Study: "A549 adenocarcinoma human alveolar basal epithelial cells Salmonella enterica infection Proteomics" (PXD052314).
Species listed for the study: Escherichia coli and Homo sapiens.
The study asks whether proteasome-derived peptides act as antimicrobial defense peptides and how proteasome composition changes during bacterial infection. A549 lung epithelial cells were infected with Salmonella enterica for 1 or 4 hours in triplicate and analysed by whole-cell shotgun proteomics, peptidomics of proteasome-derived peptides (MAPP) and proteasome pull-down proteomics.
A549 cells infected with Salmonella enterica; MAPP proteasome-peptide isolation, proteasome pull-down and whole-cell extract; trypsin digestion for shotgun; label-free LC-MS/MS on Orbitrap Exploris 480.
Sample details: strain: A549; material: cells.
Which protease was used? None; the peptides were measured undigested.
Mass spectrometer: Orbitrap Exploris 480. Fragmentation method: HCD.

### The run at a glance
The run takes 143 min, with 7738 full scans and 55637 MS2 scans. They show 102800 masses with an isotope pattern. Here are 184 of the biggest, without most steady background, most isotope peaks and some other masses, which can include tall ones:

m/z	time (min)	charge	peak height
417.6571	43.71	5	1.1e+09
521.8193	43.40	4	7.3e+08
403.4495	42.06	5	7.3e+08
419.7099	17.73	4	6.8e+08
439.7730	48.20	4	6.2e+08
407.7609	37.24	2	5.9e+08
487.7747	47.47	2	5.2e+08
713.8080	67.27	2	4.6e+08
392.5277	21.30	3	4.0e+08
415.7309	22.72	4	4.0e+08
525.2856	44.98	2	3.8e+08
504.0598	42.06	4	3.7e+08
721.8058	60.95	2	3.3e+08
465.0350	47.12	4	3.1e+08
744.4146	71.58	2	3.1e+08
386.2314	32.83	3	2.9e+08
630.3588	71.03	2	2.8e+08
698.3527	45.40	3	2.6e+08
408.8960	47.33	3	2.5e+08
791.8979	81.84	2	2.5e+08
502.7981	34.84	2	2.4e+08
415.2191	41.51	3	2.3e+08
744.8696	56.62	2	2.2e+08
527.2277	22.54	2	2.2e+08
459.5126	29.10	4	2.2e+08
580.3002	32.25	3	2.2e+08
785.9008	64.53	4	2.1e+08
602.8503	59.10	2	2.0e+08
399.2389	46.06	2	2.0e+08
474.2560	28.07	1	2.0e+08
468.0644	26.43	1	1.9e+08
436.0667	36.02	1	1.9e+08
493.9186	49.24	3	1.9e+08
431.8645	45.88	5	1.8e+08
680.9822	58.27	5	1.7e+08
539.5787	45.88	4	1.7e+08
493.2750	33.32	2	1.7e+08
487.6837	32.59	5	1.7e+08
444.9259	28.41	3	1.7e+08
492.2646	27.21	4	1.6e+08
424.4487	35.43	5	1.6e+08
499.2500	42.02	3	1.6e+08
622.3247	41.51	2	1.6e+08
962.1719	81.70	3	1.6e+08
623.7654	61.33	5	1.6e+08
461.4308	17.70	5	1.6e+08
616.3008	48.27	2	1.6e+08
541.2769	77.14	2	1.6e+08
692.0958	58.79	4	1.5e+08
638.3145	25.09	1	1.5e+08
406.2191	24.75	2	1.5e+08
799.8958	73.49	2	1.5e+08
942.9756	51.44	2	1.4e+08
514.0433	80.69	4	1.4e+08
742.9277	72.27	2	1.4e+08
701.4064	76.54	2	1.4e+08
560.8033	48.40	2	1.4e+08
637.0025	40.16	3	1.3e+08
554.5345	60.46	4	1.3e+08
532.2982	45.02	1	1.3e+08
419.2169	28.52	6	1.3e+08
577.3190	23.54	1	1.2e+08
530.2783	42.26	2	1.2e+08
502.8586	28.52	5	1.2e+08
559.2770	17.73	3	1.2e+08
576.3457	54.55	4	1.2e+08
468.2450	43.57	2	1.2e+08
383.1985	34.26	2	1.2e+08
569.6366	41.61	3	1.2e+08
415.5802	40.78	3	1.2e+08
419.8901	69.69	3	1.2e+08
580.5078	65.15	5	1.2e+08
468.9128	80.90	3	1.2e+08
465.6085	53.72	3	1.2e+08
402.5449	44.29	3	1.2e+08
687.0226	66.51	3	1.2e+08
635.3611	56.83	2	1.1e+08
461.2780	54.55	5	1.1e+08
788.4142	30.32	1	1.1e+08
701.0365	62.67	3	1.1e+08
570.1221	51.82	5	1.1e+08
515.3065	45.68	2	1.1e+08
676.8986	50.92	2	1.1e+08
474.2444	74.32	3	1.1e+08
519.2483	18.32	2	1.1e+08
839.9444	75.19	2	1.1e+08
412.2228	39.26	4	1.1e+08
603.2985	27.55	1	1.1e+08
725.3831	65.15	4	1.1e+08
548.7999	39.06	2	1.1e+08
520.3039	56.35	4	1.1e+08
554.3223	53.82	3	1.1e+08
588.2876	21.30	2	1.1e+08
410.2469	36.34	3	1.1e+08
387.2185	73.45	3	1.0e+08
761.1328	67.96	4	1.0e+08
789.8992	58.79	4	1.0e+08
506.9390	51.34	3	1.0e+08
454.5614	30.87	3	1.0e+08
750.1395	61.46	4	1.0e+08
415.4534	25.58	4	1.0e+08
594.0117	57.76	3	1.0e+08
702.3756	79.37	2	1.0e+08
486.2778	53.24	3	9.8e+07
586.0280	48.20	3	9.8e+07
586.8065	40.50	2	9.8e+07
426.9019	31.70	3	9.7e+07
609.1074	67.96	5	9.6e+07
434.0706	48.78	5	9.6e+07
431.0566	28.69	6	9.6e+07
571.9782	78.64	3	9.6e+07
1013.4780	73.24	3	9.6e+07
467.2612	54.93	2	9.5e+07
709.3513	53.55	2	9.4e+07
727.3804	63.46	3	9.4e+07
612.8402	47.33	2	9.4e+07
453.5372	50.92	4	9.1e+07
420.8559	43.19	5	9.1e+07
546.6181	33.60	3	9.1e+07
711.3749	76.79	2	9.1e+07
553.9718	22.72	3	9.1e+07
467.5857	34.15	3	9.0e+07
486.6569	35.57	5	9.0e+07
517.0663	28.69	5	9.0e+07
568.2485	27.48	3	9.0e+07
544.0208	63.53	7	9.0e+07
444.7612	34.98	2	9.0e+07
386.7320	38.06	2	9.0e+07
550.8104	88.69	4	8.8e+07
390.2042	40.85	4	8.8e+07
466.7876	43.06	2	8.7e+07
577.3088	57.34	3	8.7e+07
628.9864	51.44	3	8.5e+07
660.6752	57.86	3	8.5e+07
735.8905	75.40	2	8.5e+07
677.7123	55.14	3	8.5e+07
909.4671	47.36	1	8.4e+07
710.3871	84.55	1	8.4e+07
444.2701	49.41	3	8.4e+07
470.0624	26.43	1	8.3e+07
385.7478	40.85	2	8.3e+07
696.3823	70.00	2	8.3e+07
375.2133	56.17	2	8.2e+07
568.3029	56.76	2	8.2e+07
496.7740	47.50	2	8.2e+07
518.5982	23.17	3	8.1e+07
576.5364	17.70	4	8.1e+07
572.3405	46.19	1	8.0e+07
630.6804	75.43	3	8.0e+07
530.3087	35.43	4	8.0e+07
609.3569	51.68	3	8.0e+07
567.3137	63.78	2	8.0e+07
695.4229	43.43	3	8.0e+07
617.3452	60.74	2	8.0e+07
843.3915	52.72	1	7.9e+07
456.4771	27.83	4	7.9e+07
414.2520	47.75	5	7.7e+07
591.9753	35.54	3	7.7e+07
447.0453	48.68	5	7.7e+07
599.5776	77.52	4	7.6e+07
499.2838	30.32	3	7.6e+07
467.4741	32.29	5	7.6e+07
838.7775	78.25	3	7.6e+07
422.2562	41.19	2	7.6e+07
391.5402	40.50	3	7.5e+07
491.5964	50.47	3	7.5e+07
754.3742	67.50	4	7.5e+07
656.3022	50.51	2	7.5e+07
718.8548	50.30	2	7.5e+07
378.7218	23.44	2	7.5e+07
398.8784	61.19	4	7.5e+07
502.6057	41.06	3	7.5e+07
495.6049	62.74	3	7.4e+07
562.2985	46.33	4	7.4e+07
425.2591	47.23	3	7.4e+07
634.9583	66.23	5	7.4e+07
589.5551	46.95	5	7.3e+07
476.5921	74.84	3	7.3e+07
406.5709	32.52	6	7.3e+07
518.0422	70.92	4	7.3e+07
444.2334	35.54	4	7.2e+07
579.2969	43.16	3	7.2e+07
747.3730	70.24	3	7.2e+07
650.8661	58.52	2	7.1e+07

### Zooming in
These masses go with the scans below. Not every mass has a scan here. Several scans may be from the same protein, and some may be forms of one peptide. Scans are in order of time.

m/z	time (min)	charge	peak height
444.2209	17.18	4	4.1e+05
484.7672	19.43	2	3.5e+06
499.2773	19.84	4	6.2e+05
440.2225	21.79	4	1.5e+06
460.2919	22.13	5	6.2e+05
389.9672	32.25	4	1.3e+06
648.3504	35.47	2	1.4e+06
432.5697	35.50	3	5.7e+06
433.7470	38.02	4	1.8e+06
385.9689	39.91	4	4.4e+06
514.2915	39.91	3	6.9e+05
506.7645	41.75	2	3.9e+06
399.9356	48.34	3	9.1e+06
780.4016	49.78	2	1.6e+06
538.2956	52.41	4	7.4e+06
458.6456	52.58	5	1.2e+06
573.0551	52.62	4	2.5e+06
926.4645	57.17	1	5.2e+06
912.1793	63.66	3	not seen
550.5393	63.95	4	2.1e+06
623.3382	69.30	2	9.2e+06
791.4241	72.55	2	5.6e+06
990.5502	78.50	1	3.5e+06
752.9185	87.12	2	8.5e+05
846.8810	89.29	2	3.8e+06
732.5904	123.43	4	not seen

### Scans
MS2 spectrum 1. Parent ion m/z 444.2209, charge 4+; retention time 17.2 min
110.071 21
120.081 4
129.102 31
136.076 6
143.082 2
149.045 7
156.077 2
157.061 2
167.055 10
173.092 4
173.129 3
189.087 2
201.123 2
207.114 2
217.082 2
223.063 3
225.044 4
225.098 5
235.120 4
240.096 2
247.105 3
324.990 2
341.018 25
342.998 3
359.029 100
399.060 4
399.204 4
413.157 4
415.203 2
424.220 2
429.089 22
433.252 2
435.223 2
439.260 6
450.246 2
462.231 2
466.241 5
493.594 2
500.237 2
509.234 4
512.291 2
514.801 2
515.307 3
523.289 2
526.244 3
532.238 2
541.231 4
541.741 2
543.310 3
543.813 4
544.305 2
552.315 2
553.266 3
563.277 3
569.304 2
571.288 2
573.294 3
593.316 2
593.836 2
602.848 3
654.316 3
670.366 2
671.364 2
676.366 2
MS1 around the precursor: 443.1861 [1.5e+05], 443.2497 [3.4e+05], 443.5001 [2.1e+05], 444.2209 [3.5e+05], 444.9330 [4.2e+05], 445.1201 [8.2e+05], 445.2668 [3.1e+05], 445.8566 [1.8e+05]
Peak annotations: 110.071: immonium H, 225.098: b2, 413.157: b4, 466.241: y4, 526.244: b5, 541.231: b9 2+
Sequences that fit:
1. HSMGIM[+15.9949]HRDVKPHNV (0.90)
From: Casein kinase II subunit alpha (CSNK2A1, P68400) (or a close relative)

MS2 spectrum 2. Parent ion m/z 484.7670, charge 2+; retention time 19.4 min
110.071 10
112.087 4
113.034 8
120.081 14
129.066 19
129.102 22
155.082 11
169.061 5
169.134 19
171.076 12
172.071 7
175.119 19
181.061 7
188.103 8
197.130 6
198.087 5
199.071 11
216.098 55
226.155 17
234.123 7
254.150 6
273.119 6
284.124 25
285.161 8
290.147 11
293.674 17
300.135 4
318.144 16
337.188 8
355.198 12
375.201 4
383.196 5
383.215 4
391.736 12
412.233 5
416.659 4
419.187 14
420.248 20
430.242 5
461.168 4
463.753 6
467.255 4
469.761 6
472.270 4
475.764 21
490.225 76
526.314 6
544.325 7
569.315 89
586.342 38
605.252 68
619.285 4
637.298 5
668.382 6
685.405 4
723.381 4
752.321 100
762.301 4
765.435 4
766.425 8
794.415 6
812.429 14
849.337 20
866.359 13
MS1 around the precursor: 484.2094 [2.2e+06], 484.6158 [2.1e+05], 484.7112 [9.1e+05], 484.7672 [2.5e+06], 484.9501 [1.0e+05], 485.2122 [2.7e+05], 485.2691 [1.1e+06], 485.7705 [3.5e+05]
Peak annotations: 112.087: immonium R-NH3, 169.061: b2-H2O, 175.119: y1, 254.150: int GPV, 284.124: b3, 285.161: y5-NH3 2+, 293.674: y5 2+, 355.198: a4, 383.196: b4, 391.736: y7 2+, 412.233: int PSRA, 420.248: y8 2+, 475.764: prec-H2O 2+, 569.315: y5-NH3, 586.342: y5, 668.382: y6-NH3, 685.405: y6, 723.381: b7, 765.435: y7-NH3, 766.425: a8, 794.415: b8
Sequences that fit:
1. [+42.0106]-SGPVPSRAR (0.99)
From: Casein kinase II subunit alpha (CSNK2A1, P68400) (or a close relative)

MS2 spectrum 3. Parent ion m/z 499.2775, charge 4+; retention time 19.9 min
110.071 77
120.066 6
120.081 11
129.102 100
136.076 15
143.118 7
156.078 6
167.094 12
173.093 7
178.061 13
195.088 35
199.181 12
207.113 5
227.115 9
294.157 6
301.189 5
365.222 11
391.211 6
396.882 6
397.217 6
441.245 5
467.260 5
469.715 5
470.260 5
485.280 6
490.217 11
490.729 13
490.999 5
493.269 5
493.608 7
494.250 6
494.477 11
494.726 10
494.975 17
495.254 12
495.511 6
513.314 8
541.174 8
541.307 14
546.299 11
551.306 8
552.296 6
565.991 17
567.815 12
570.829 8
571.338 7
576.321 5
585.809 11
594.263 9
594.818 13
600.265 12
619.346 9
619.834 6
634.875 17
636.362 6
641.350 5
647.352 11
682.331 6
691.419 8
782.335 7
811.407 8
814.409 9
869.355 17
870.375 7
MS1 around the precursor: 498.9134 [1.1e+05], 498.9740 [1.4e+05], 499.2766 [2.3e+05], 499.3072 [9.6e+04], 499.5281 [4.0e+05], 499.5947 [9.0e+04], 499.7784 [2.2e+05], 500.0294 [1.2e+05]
Peak annotations: 110.071: immonium H, 227.115: y2, 441.245: y4, 470.260: y8 2+, 619.346: y12 2+, 811.407: y7
Sequences that fit:
1. GSKNRTIGVAAKNQQITHA (0.90)
From: Heat shock protein 105 kDa (HSPH1, Q92598)

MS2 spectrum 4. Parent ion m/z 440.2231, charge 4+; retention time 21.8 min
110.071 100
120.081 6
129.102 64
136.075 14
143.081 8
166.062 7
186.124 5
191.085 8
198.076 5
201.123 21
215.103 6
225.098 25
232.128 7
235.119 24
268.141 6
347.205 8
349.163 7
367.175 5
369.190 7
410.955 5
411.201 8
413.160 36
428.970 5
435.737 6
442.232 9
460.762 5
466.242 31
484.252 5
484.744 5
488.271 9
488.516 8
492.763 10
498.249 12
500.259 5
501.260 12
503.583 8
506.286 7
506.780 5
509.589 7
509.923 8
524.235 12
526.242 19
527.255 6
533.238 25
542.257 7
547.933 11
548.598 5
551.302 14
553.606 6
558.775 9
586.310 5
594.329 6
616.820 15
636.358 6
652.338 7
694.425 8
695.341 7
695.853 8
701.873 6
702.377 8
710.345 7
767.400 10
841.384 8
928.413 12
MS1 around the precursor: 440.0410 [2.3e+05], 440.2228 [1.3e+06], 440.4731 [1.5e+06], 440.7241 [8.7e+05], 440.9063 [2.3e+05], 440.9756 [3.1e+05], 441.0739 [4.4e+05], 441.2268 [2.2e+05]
Against scan 1, this peptide measures about 15.99 Da lighter. Shared peaks include that scan's b2, b4, b5 and y4. Moved by the same mass, divided by the ion's charge: scan 1's b9 2+ to 533.238.
Peak annotations: 110.071: immonium H, 198.076: b4-H2O 2+, 215.103: y2-NH3, 225.098: b2, 232.128: y2, 235.119: int PH, 347.205: y6 2+, 349.163: int PHN, 369.190: y3, 413.160: b4, 466.242: y4, 498.249: a5, 509.589: b13 3+, 509.923: b13 3+ isotope, 524.235: b9-H2O 2+, 526.242: b5, 533.238: b9 2+, 551.302: y9 2+, 594.329: y5, 616.820: y10 2+, 695.341: b12 2+, 701.873: y12 2+, 702.377: y12 2+ isotope, 767.400: y13 2+
Sequences that fit:
1. HSMGIMHRDVKPHNV (0.99)
From: Casein kinase II subunit alpha (CSNK2A1, P68400) (or a close relative)

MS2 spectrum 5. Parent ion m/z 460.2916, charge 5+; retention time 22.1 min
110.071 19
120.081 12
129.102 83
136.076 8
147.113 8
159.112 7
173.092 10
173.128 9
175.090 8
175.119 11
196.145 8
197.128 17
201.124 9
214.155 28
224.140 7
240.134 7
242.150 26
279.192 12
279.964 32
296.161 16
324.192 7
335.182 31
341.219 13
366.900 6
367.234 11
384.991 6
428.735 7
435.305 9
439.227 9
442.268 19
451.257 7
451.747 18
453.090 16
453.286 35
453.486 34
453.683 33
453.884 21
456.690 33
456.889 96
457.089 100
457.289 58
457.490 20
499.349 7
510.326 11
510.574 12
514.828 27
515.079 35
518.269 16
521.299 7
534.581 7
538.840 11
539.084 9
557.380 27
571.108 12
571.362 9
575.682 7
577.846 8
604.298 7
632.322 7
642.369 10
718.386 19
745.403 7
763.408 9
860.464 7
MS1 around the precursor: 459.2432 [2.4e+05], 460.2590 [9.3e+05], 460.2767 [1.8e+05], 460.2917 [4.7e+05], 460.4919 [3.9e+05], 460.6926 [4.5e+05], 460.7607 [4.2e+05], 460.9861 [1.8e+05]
Peak annotations: 110.071: immonium H, 129.102: y1-H2O, 147.113: y1, 214.155: a2, 224.140: b2-H2O, 242.150: b2, 279.192: y5 2+, 435.305: y8 2+, 442.268: int LEKA, 456.690: prec-H2O 5+, 456.889: prec-NH3 5+, 457.089: prec-NH3 5+ isotope, 457.289: prec-NH3 5+ 2nd isotope, 457.490: prec-NH3 5+ 3rd isotope, 499.349: y9 2+, 521.299: b9-NH3 2+, 557.380: y5, 577.846: b10-NH3 2+, 642.369: b11-NH3 2+
Sequences that fit:
1. QLPRKHIQGLEKALKPGKKK (0.90)
From: Eukaryotic translation initiation factor 2D (EIF2D, P41214)

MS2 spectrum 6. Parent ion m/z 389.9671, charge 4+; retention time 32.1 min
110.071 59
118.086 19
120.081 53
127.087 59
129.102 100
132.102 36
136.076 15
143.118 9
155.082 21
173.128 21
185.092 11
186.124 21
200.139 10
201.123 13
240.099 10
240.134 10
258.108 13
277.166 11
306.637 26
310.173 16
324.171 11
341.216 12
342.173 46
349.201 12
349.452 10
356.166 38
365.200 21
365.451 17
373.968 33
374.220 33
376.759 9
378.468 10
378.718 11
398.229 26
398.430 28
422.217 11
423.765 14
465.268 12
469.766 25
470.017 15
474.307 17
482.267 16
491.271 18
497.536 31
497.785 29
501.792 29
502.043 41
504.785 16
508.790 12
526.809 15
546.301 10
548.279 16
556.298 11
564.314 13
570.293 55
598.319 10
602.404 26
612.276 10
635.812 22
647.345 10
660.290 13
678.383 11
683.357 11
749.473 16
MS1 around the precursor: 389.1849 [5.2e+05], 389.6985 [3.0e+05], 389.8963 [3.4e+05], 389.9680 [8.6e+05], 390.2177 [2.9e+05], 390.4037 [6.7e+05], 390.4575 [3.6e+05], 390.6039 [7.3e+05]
Peak annotations: 110.071: immonium H, 118.086: y1, 120.081: immonium F, 306.637: b5 2+, 356.166: b6 2+, 373.968: prec-CH4SO 4+, 374.220: prec-CH4SO 4+ isotope, 423.765: y7 2+, 474.307: y4, 602.404: y5, 612.276: b5, 647.345: b6-CH4SO, 749.473: y6
Sequences that fit:
1. HRGM[+15.9949]NVPFKRLSV (0.99)
From: Ragulator complex protein LAMTOR4 (LAMTOR4, Q0VGL1)

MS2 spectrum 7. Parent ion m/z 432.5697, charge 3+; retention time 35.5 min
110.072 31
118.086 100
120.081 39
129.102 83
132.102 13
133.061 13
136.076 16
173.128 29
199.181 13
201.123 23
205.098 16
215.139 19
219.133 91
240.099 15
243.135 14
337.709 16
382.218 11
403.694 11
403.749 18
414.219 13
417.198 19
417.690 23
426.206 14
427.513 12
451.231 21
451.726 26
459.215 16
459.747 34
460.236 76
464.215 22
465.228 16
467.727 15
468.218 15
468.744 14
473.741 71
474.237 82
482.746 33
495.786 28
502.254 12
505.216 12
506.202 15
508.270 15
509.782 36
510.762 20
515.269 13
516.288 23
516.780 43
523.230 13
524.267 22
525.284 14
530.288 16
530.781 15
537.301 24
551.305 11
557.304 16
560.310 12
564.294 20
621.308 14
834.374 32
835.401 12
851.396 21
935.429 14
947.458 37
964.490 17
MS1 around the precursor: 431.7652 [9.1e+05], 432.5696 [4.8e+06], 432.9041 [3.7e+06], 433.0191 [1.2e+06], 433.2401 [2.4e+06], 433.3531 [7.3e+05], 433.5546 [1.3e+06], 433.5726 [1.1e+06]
Peak annotations: 110.072: immonium H, 118.086: y1, 201.123: y2-H2O, 215.139: int IT, 219.133: y2, 240.099: b2-NH3, 243.135: int EI, 417.198: b7-H2O 2+, 417.690: b7-NH3 2+, 426.206: b7 2+, 473.741: b8-H2O 2+, 474.237: b8-NH3 2+, 482.746: b8 2+, 505.216: b4-H2O, 506.202: b4-NH3, 523.230: b4, 530.288: b9-H2O 2+, 530.781: b9-NH3 2+, 834.374: b7-NH3, 851.396: b7, 947.458: b8-NH3, 964.490: b8
Sequences that fit:
1. QQEHKAEIITV (0.99)
From: Vacuolar protein-sorting-associated protein 25 (VPS25, Q9BRG1)

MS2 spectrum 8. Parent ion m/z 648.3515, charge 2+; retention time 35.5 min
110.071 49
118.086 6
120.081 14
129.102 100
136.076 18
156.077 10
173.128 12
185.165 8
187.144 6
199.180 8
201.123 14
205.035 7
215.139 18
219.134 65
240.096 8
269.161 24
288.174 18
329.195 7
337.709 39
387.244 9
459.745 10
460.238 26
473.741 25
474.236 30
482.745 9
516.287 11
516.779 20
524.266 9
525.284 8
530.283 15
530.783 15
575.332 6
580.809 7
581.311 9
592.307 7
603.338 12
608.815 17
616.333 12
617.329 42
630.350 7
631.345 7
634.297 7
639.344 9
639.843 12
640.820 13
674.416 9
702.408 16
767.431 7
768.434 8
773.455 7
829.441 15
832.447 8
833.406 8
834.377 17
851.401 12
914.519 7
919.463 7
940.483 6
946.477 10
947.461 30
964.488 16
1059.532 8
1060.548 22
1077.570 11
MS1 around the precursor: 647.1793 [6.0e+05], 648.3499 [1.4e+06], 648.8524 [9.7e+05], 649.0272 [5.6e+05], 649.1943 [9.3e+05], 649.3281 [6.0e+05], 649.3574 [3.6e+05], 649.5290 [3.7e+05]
The same neutral mass as scan 7, at another charge and at about the same time. The peaks in common include that scan's b7, b8, b8 2+, y1 and y2.
Peak annotations: 110.071: immonium H, 118.086: y1, 187.144: int IT-CO, 201.123: y2-H2O, 215.139: int IT, 219.134: y2, 240.096: b2-NH3, 387.244: y7 2+, 473.741: b8-H2O 2+, 474.236: b8-NH3 2+, 482.745: b8 2+, 530.283: b9-H2O 2+, 530.783: b9-H2O 2+ isotope, 580.809: b10-H2O 2+, 581.311: b10-H2O 2+ isotope, 634.297: b5-NH3, 639.344: prec-H2O 2+, 639.843: prec-NH3 2+, 834.377: b7-NH3, 851.401: b7, 946.477: b8-H2O, 947.461: b8-NH3, 964.488: b8, 1060.548: b9-NH3, 1077.570: b9
Sequences that fit:
1. QQEHKAEIITV (0.99)
From: Vacuolar protein-sorting-associated protein 25 (VPS25, Q9BRG1)

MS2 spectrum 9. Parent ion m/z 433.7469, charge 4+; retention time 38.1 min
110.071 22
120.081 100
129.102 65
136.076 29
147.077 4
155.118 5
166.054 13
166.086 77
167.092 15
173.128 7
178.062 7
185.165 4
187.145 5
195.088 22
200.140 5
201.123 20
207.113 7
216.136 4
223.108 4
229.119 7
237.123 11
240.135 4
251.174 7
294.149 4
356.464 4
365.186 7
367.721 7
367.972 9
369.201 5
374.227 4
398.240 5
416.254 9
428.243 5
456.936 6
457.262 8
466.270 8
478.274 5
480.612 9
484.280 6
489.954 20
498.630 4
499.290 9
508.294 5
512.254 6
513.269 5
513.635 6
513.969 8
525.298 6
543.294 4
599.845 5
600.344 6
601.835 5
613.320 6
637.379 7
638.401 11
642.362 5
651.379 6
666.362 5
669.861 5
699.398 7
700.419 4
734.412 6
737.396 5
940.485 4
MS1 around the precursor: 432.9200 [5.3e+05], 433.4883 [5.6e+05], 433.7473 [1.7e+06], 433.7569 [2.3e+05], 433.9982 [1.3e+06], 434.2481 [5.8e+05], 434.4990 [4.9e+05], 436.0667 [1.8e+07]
Peak annotations: 110.071: immonium H, 120.081: immonium F, 166.086: y1, 167.092: a2, 195.088: b2, 237.123: y2, 466.270: b12 3+, 499.290: b13 3+, 642.362: b11 2+, 940.485: b8
Sequences that fit:
1. GHLRSFQNKKSLVAF (0.90)
From: Replication protein A 32 kDa subunit (RPA2, P15927)

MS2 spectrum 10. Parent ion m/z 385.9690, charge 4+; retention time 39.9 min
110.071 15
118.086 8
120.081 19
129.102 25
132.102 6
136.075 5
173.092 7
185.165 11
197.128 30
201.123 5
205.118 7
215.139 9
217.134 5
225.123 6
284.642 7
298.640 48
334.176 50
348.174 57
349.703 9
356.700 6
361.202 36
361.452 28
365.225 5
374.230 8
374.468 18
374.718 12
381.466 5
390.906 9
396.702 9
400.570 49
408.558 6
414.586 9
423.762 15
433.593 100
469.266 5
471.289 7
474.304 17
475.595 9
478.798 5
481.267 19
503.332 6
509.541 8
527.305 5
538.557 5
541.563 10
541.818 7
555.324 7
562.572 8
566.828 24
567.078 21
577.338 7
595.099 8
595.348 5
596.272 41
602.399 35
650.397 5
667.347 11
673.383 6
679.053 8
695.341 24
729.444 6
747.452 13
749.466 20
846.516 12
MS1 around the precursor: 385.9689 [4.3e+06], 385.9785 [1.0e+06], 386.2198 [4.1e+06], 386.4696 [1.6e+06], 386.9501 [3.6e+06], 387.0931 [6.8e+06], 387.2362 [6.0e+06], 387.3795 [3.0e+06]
Relative to scan 6, this peptide measures about 15.99 Da lighter. Recurring here: that scan's y1, y4, y5, y6 and y7 2+. Moved by the same mass, divided by the ion's charge: that scan's b5 to 596.272, b5 2+ to 298.640, b6 2+ to 348.174.
Peak annotations: 110.071: immonium H, 118.086: y1, 120.081: immonium F, 205.118: y2, 298.640: b5 2+, 348.174: b6 2+, 381.466: prec-H2O 4+, 396.702: b7 2+, 408.558: b10 3+, 423.762: y7 2+, 474.304: y4, 596.272: b5, 602.399: y5, 667.347: a6, 695.341: b6, 729.444: int PFKRLS, 749.466: y6, 846.516: y7
Sequences that fit:
1. HRGMNVPFKRLSV (0.99)
From: Ragulator complex protein LAMTOR4 (LAMTOR4, Q0VGL1)

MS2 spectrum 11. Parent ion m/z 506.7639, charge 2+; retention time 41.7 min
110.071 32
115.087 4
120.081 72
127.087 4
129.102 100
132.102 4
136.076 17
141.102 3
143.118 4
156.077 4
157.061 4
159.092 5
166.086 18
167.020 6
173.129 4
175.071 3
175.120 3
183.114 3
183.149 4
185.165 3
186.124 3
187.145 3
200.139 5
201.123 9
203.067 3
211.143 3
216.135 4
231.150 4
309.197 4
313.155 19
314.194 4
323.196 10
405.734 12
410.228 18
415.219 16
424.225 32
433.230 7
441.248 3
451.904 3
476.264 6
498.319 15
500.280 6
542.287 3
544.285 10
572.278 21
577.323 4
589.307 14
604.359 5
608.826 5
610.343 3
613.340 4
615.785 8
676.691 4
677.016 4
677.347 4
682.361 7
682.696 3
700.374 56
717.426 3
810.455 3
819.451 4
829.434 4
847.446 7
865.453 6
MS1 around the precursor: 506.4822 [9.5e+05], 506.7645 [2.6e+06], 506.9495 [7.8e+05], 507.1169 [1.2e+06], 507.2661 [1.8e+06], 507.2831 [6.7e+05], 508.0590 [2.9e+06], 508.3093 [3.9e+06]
Peak annotations: 120.081: immonium F, 166.086: y1, 175.071: a2, 203.067: b2, 313.155: y2, 405.734: y7 2+, 415.219: b8-H2O 2+, 424.225: b8 2+, 441.248: y3, 544.285: a6, 572.278: b6, 682.361: b7-H2O, 700.374: b7, 810.455: y7, 819.451: a8, 829.434: b8-H2O, 847.446: b8
Sequences that fit:
1. SDGRGVKFF (0.95)
From: Vacuolar protein-sorting-associated protein 25 (VPS25, Q9BRG1)

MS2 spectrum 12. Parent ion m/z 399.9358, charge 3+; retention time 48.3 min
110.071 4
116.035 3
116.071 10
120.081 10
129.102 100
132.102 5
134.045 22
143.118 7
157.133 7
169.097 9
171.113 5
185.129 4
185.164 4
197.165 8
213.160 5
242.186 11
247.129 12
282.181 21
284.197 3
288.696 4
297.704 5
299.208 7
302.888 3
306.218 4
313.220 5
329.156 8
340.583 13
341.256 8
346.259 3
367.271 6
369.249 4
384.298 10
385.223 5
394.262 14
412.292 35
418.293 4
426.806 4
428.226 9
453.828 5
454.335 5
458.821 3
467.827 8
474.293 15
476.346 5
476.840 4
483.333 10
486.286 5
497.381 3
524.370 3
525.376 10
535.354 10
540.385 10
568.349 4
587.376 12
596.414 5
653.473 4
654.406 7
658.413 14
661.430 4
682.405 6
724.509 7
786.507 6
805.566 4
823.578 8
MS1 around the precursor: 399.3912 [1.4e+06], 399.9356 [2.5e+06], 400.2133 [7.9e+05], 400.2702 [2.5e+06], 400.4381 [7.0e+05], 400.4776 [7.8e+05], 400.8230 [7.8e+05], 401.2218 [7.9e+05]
Peak annotations: 116.035: y1-H2O, 134.045: y1, 169.097: b2-NH3, 247.129: y2, 282.181: b3-NH3, 284.197: int GLL, 297.704: b6-NH3 2+, 299.208: b3, 306.218: b6 2+, 341.256: int LKV, 384.298: a4, 394.262: prec-NH3 3+, 412.292: b4, 418.293: b8-NH3 2+, 426.806: b8 2+, 467.827: b9-NH3 2+, 474.293: y4, 524.370: b10-NH3 2+, 535.354: y10 2+, 540.385: b5, 587.376: y5, 658.413: y6, 724.509: b7, 786.507: y7
Sequences that fit:
1. KGLLKALKVLD (0.90)

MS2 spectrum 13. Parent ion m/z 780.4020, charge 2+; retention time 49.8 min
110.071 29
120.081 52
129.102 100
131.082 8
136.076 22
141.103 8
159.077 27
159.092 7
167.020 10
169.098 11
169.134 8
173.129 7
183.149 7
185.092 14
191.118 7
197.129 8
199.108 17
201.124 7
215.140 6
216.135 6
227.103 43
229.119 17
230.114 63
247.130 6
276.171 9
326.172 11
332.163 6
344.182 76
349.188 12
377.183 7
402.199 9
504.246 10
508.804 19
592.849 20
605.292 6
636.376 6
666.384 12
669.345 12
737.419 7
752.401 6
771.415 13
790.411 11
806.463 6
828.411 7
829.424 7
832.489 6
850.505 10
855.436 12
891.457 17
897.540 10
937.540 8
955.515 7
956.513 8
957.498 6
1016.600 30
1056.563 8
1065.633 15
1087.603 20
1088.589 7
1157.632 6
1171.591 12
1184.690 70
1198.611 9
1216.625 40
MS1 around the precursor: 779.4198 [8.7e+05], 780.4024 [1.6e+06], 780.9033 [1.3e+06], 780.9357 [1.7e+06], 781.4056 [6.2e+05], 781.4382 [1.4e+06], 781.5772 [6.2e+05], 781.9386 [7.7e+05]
Peak annotations: 120.081: immonium F, 229.119: y2-H2O, 247.130: y2, 326.172: y3-H2O, 344.182: y3, 402.199: int KDTG, 504.246: b4, 605.292: b5, 669.345: y6, 790.411: b7, 891.457: b8, 955.515: y9, 956.513: y9 isotope, 1056.563: y10, 1171.591: y11, 1198.611: b11-H2O, 1216.625: b11
Sequences that fit:
1. [+42.0106]-AFKDTGKTPVEPEV (0.99)
From: Small ribosomal subunit protein uS10 (RPS20, P60866)

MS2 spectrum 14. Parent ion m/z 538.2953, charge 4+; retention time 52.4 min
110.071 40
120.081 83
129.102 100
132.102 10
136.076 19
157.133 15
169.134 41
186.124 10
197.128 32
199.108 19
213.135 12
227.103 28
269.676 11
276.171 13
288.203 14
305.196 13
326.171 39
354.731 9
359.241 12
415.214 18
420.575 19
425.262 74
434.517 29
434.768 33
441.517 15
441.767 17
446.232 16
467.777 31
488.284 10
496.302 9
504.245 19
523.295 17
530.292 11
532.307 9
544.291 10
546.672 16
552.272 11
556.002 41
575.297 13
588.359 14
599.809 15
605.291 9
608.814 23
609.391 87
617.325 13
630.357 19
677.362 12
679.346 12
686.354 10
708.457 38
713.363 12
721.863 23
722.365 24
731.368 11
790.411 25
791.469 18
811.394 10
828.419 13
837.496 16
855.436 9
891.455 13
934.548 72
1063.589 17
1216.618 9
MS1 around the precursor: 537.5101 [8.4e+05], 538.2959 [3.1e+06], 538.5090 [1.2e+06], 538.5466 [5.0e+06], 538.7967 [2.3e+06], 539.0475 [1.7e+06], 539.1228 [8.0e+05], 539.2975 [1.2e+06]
Against scan 13, the neutral mass is about 590.36 Da heavier. The peaks in common include that scan's b4, b5, b7, b8 and b11. Moved by the same mass: scan 13's y2 to 837.496 (y7 here), y3 to 934.548 (y8 here).
Peak annotations: 110.071: immonium H, 120.081: immonium F, 132.102: y1, 169.134: int PV-CO, 186.124: int GK, 197.128: int PV, 199.108: int TP, 213.135: y3 2+, 227.103: int EP, 269.676: y4 2+, 276.171: int FK, 288.203: y2, 305.196: y5 2+, 326.171: int PVE, 354.731: y6 2+, 420.575: y11 3+, 425.262: y3, 446.232: b8 2+, 467.777: y8 2+, 504.245: b4, 523.295: y9-H2O 2+, 544.291: b10 2+, 599.809: b11-H2O 2+, 605.291: b5, 608.814: b11 2+, 630.357: y11 2+, 708.457: y6, 721.863: b13 2+, 722.365: b13 2+ isotope, 790.411: b7, 837.496: y7, 891.455: b8, 934.548: y8, 1063.589: y9, 1216.618: b11
Sequences that fit:
1. [+42.0106]-AFKDTGKTPVEPEVAIHRI (0.99)
From: Small ribosomal subunit protein uS10 (RPS20, P60866)

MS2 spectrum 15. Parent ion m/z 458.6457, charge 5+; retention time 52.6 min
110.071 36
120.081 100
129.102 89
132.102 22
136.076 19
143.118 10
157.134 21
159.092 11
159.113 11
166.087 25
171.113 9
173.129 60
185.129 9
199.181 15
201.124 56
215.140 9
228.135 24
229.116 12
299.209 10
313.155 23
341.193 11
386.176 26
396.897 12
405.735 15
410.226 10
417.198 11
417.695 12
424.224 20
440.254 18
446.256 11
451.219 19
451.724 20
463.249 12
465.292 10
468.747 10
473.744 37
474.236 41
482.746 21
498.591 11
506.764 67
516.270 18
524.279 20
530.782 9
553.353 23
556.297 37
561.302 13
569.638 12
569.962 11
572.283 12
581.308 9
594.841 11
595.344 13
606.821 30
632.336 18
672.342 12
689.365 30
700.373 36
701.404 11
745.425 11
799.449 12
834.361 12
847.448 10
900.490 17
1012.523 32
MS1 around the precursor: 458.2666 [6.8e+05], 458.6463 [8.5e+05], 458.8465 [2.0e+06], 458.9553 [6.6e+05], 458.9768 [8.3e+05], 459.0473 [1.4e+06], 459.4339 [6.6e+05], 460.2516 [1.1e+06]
Relative to scan 11, the neutral mass is about 1276.68 Da heavier. Recurring here: scan 11's y1, y2 and y7 2+.
Peak annotations: 110.071: immonium H, 120.081: immonium F, 166.087: y1, 313.155: y2, 386.176: int DGRG, 405.735: y7 2+, 417.198: b7-H2O 2+, 417.695: b7-NH3 2+, 424.224: y3-NH3, 463.249: y8 2+, 473.744: b8-H2O 2+, 474.236: b8-NH3 2+, 482.746: b8 2+, 506.764: y9 2+, 556.297: y10 2+, 606.821: y11 2+, 1012.523: y9
Sequences that fit:
1. QQEHKAEIITVSDGRGVKFF (0.90)
From: Vacuolar protein-sorting-associated protein 25 (VPS25, Q9BRG1)

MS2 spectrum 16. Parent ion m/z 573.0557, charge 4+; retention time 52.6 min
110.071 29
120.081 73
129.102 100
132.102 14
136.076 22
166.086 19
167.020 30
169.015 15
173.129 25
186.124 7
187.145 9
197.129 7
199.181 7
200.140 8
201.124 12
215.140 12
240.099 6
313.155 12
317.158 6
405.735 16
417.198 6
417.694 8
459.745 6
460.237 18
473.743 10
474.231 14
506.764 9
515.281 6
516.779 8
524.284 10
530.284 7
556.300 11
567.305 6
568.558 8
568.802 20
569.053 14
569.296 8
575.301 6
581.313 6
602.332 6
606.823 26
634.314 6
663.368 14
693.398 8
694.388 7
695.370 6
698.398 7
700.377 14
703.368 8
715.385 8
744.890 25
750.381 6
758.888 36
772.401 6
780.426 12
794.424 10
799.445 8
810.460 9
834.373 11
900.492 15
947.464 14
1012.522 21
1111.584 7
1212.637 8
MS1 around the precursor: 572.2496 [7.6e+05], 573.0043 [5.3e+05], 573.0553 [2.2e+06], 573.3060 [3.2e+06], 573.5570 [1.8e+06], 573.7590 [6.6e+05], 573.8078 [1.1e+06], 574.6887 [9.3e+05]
Same neutral mass as scan 15, in a different charge state and at about the same time. Recurring here: that scan's y1, y2, y7 2+, y9, y9 2+, y10 2+ and y11 2+.
Peak annotations: 110.071: immonium H, 120.081: immonium F, 166.086: y1, 173.129: int TV-CO, 187.145: int IT-CO, 197.129: int IT-H2O, 200.140: int KA, 201.124: int TV, 215.140: int IT, 240.099: b2-NH3, 313.155: y2, 317.158: b5-H2O 2+, 405.735: y7 2+, 417.198: b7-H2O 2+, 417.694: b7-NH3 2+, 473.743: b8-H2O 2+, 474.231: b8-NH3 2+, 506.764: y9 2+, 530.284: b9-H2O 2+, 556.300: y10 2+, 568.558: prec-H2O 4+, 568.802: prec-NH3 4+, 569.053: prec-NH3 4+ isotope, 606.823: y11 2+, 663.368: y12 2+, 810.460: y7, 834.373: b7-NH3, 947.464: b8-NH3, 1012.522: y9, 1111.584: y10, 1212.637: y11
Sequences that fit:
1. QQEHKAEIITVSDGRGVKFF (0.90)
From: Vacuolar protein-sorting-associated protein 25 (VPS25, Q9BRG1)

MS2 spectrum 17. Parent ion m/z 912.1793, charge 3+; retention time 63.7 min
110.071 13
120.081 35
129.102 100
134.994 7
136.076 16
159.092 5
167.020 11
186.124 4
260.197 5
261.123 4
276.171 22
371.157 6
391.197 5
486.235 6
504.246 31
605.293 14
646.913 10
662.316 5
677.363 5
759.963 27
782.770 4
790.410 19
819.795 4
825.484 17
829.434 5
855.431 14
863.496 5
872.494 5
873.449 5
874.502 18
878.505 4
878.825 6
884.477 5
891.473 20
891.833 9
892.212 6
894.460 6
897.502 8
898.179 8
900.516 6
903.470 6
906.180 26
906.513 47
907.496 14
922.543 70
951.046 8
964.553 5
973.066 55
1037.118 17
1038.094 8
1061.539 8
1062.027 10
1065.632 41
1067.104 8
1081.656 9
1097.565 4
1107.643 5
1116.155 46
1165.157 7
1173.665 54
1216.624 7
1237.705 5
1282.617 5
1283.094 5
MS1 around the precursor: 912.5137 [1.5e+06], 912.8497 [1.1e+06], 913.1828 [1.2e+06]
Against scan 14, the neutral mass is about 584.36 Da heavier. The peaks in common include that scan's b4, b5, b7 and b11. Shifted by that mass, divided by the ion's charge: scan 14's y6 2+ to 646.913 (y11 2+ here), y8 2+ to 759.963 (y13 2+ here), y11 2+ to 922.543 (y16 2+ here).
Peak annotations: 110.071: immonium H, 120.081: immonium F, 186.124: int GK, 261.123: b2, 276.171: int FK, 391.197: int FKD, 486.235: b4-H2O, 504.246: b4, 605.293: b5, 646.913: y11 2+, 662.316: b6, 759.963: y13 2+, 790.410: b7, 873.449: b8-H2O, 874.502: y23 3+, 906.180: prec-H2O 3+, 906.513: prec-NH3 3+, 922.543: y16 2+, 964.553: y17-NH3 2+, 973.066: y17 2+, 1037.118: y18 2+, 1065.632: y19 2+, 1107.643: y20-NH3 2+, 1116.155: y20 2+, 1165.157: y21-NH3 2+, 1173.665: y21 2+, 1216.624: b11, 1237.705: y22 2+
Sequences that fit:
1. [+42.0106]-AFKDTGKTPVEPEVAIHRIRITLT (0.90)
From: Small ribosomal subunit protein uS10 (RPS20, P60866)

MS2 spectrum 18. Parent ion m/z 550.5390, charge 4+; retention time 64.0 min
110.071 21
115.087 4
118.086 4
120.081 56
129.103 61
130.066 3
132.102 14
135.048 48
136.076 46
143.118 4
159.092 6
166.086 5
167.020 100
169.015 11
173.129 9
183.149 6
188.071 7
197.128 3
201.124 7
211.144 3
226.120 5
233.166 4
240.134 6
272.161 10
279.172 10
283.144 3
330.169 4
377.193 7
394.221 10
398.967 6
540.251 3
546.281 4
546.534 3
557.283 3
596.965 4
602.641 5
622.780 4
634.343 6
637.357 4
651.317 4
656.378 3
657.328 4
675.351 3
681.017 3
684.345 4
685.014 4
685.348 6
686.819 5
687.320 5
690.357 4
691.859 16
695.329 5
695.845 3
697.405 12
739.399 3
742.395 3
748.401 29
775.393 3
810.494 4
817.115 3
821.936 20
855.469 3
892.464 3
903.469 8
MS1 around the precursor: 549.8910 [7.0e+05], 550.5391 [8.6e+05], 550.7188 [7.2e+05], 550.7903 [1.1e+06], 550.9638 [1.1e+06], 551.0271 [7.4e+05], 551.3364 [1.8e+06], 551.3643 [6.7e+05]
Peak annotations: 110.071: immonium H, 120.081: b2-H2O 2+, 132.102: y1, 136.076: immonium Y, 240.134: b2-NH3, 377.193: b3-NH3, 394.221: b3, 546.281: prec-NH3 4+, 546.534: prec-NH3 4+ isotope, 557.283: b4, 602.641: b14 3+, 634.343: y10 2+, 686.819: b11-NH3 2+, 687.320: b5-NH3, 691.859: y11 2+, 695.329: b11 2+, 697.405: y5, 739.399: y12-H2O 2+, 748.401: y12 2+, 810.494: y6, 821.936: y13 2+, 903.469: b14 2+
Sequences that fit:
1. KQHYFIDRDGEIFRYVL (0.99)
From: BTB/POZ domain-containing protein KCTD15 (KCTD15, Q96SI1)

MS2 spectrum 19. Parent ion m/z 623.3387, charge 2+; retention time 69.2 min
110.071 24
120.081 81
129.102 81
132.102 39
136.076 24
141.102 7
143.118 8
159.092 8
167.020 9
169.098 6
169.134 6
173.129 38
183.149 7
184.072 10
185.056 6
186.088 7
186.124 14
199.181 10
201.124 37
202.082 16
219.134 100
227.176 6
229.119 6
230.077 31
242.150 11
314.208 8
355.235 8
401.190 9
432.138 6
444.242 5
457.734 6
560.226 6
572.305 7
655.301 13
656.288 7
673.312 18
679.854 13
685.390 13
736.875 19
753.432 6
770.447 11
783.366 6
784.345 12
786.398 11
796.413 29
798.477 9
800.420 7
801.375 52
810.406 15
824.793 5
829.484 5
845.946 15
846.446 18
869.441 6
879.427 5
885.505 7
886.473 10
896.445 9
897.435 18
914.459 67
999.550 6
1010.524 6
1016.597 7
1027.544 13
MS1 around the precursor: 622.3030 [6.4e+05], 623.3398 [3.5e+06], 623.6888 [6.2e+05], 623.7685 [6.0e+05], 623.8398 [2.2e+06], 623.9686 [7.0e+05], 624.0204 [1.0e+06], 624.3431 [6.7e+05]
Peak annotations: 132.102: y1, 201.124: y2-H2O, 219.134: y2, 242.150: int AVA, 314.208: y3-H2O, 355.235: int AVAL, 457.734: b9 2+, 685.390: b7, 800.420: b8, 896.445: b9-H2O, 897.435: b9-NH3, 914.459: b9, 999.550: a10, 1010.524: b10-NH3, 1027.544: b10
Sequences that fit:
1. KAVALDSDNISL (0.90)
From: Neuron navigator 1 (NAV1, Q8NEY1)
Probably mixed in: NDSDKLQLLSL, charge 2, m/z 623.34; its peaks: 230.077: b2, 432.138: b4, 673.312: b6, 801.375: b7, 1016.597: y9

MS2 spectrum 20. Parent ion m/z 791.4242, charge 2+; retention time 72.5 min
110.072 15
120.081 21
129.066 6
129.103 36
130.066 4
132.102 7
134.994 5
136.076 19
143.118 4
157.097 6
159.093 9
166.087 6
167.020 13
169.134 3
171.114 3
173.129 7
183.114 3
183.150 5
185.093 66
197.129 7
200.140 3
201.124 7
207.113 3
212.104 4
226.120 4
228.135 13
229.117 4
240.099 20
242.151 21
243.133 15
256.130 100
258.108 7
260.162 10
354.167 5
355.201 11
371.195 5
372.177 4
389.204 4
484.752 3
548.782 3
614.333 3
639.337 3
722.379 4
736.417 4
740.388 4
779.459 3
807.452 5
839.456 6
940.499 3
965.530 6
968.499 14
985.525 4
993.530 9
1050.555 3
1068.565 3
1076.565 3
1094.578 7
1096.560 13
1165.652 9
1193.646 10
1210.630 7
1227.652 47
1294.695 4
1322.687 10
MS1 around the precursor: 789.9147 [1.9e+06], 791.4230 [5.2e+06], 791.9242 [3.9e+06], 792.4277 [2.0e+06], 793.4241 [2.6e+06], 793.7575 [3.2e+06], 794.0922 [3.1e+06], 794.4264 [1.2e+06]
Peak annotations: 132.102: y1, 143.118: int AV-CO, 157.097: a2, 159.093: immonium W, 169.134: int VP-CO, 171.114: int AV, 173.129: int TV-CO, 183.114: int TV-H2O, 185.093: b2, 197.129: int VP, 201.124: int TV, 226.120: int PQ, 228.135: a3, 229.117: int VE, 240.099: int EQ-H2O, 242.151: y2-H2O, 243.133: y2-NH3, 256.130: b3, 258.108: int EQ, 260.162: y2, 355.201: b4, 371.195: y3-H2O, 372.177: y3-NH3, 389.204: y3, 614.333: y10 2+, 639.337: int PQRAW, 736.417: b7, 740.388: int PQRAWT, 779.459: a8, 807.452: b8, 965.530: a9, 993.530: b9, 1076.565: b10-H2O, 1094.578: b10, 1165.652: a11, 1193.646: b11, 1210.630: y10-NH3, 1227.652: y10, 1294.695: a12, 1322.687: b12
Sequences that fit:
1. [+42.0106]-AAAVPQRAWTVEQL (0.99)
From: Peptidyl-prolyl cis-trans isomerase FKBP3 (FKBP3, Q00688)

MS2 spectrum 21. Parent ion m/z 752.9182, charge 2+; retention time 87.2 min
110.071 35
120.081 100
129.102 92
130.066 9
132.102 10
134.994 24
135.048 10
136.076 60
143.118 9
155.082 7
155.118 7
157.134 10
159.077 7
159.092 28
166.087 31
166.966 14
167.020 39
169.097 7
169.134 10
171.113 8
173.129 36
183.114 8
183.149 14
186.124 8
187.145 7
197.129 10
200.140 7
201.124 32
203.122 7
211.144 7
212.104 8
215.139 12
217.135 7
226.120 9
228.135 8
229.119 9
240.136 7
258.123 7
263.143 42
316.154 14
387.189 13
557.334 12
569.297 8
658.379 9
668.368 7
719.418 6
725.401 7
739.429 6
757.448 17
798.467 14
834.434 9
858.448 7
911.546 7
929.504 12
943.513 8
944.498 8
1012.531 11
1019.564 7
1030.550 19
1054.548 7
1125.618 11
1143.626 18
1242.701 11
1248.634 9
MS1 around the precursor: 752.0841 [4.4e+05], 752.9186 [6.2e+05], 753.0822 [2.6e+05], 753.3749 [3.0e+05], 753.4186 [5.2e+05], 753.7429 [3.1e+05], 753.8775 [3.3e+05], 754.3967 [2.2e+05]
Peak annotations: 132.102: y1, 173.129: a2, 183.114: b2-H2O, 201.124: b2, 263.143: y2, 316.154: b3, 387.189: b4, 668.368: b7-H2O, 929.504: b9, 1012.531: b10-H2O, 1019.564: y9, 1030.550: b10, 1125.618: b11-H2O, 1143.626: b11, 1242.701: b12
Sequences that fit:
1. SLDAVSLKDTLVML (0.99)
From: Cytoplasmic dynein 1 light intermediate chain 1 (DYNC1LI1, Q9Y6G9)

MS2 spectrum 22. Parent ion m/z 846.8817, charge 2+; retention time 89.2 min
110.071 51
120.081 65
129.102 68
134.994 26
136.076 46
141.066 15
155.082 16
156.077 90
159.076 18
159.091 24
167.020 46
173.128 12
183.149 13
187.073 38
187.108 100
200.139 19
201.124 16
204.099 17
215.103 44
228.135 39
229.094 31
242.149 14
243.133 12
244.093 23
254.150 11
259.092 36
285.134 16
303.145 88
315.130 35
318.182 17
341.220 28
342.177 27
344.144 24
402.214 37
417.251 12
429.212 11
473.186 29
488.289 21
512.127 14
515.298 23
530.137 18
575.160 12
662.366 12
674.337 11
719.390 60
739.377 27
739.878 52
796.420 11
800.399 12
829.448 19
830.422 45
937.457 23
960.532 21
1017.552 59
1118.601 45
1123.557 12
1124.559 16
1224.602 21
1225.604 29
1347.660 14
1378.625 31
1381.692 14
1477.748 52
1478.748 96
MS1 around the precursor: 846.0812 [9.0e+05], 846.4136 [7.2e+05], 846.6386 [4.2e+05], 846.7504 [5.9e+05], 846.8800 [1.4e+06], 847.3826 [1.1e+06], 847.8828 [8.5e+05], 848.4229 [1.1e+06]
Peak annotations: -
Sequences that fit: no confident match

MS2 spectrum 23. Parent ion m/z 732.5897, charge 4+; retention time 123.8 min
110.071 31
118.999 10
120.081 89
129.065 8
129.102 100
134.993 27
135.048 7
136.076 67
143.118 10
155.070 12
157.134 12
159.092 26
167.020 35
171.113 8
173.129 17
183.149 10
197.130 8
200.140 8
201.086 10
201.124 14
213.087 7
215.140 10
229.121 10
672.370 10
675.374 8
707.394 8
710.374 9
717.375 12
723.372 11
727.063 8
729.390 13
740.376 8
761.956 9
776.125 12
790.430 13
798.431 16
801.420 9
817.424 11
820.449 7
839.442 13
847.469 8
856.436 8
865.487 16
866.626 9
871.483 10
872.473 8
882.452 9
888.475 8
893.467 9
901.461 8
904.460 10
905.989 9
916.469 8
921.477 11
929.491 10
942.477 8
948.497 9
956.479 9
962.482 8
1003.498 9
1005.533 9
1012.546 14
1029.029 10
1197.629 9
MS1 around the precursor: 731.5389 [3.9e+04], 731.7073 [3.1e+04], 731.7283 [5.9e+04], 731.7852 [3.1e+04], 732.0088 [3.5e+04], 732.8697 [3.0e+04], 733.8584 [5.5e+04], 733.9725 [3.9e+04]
Peak annotations: -
Sequences that fit: unknown

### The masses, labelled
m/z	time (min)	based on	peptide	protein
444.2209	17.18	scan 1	HSMGIM[+15.9949]HRDVKPHNV	CSNK2A1 (or a close relative)
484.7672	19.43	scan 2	[+42.0106]-SGPVPSRAR	CSNK2A1 (or a close relative)
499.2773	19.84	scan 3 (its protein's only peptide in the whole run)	GSKNRTIGVAAKNQQITHA	HSPH1 (rests on one peptide)
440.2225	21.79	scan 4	HSMGIMHRDVKPHNV	CSNK2A1 (or a close relative)
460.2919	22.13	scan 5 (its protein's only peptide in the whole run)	QLPRKHIQGLEKALKPGKKK	EIF2D (rests on one peptide)
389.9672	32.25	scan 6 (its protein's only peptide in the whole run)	HRGM[+15.9949]NVPFKRLSV	LAMTOR4 (rests on one peptide)
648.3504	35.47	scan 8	QQEHKAEIITV	VPS25
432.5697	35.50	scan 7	QQEHKAEIITV	VPS25
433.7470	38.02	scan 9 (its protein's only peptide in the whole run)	GHLRSFQNKKSLVAF	RPA2 (rests on one peptide)
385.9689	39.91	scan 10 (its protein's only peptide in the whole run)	HRGMNVPFKRLSV	LAMTOR4 (rests on one peptide)
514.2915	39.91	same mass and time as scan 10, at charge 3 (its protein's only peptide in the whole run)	HRGMNVPFKRLSV	LAMTOR4 (rests on one peptide)
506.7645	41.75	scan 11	SDGRGVKFF	VPS25
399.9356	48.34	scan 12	KGLLKALKVLD	-
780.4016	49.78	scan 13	[+42.0106]-AFKDTGKTPVEPEV	RPS20
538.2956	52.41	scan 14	[+42.0106]-AFKDTGKTPVEPEVAIHRI	RPS20
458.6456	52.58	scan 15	QQEHKAEIITVSDGRGVKFF	VPS25
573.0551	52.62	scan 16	QQEHKAEIITVSDGRGVKFF	VPS25
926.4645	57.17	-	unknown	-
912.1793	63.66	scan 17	[+42.0106]-AFKDTGKTPVEPEVAIHRIRITLT	RPS20
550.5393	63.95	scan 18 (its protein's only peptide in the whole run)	KQHYFIDRDGEIFRYVL	KCTD15 (rests on one peptide)
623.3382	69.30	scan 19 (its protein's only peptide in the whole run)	KAVALDSDNISL	NAV1 (rests on one peptide)
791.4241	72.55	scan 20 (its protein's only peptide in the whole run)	[+42.0106]-AAAVPQRAWTVEQL	FKBP3 (rests on one peptide)
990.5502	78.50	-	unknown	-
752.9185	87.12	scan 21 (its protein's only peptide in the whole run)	SLDAVSLKDTLVML	DYNC1LI1 (rests on one peptide)
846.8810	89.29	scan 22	unknown	-
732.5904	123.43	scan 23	unknown	-

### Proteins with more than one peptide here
- Scans 1, 2 and 4: 2 peptides of Casein kinase II subunit alpha (CSNK2A1, P68400). These scans cover residues 2-10 and 148-162 of its 391 residues. Each could also come from a close relative.
- Scans 7, 8, 11, 15 and 16: 3 peptides of Vacuolar protein-sorting-associated protein 25 (VPS25, Q9BRG1). These scans cover residues 157-176 of its 176 residues.
- Scans 13, 14 and 17: 3 peptides of Small ribosomal subunit protein uS10 (RPS20, P60866). These scans cover residues 2-25 of its 119 residues.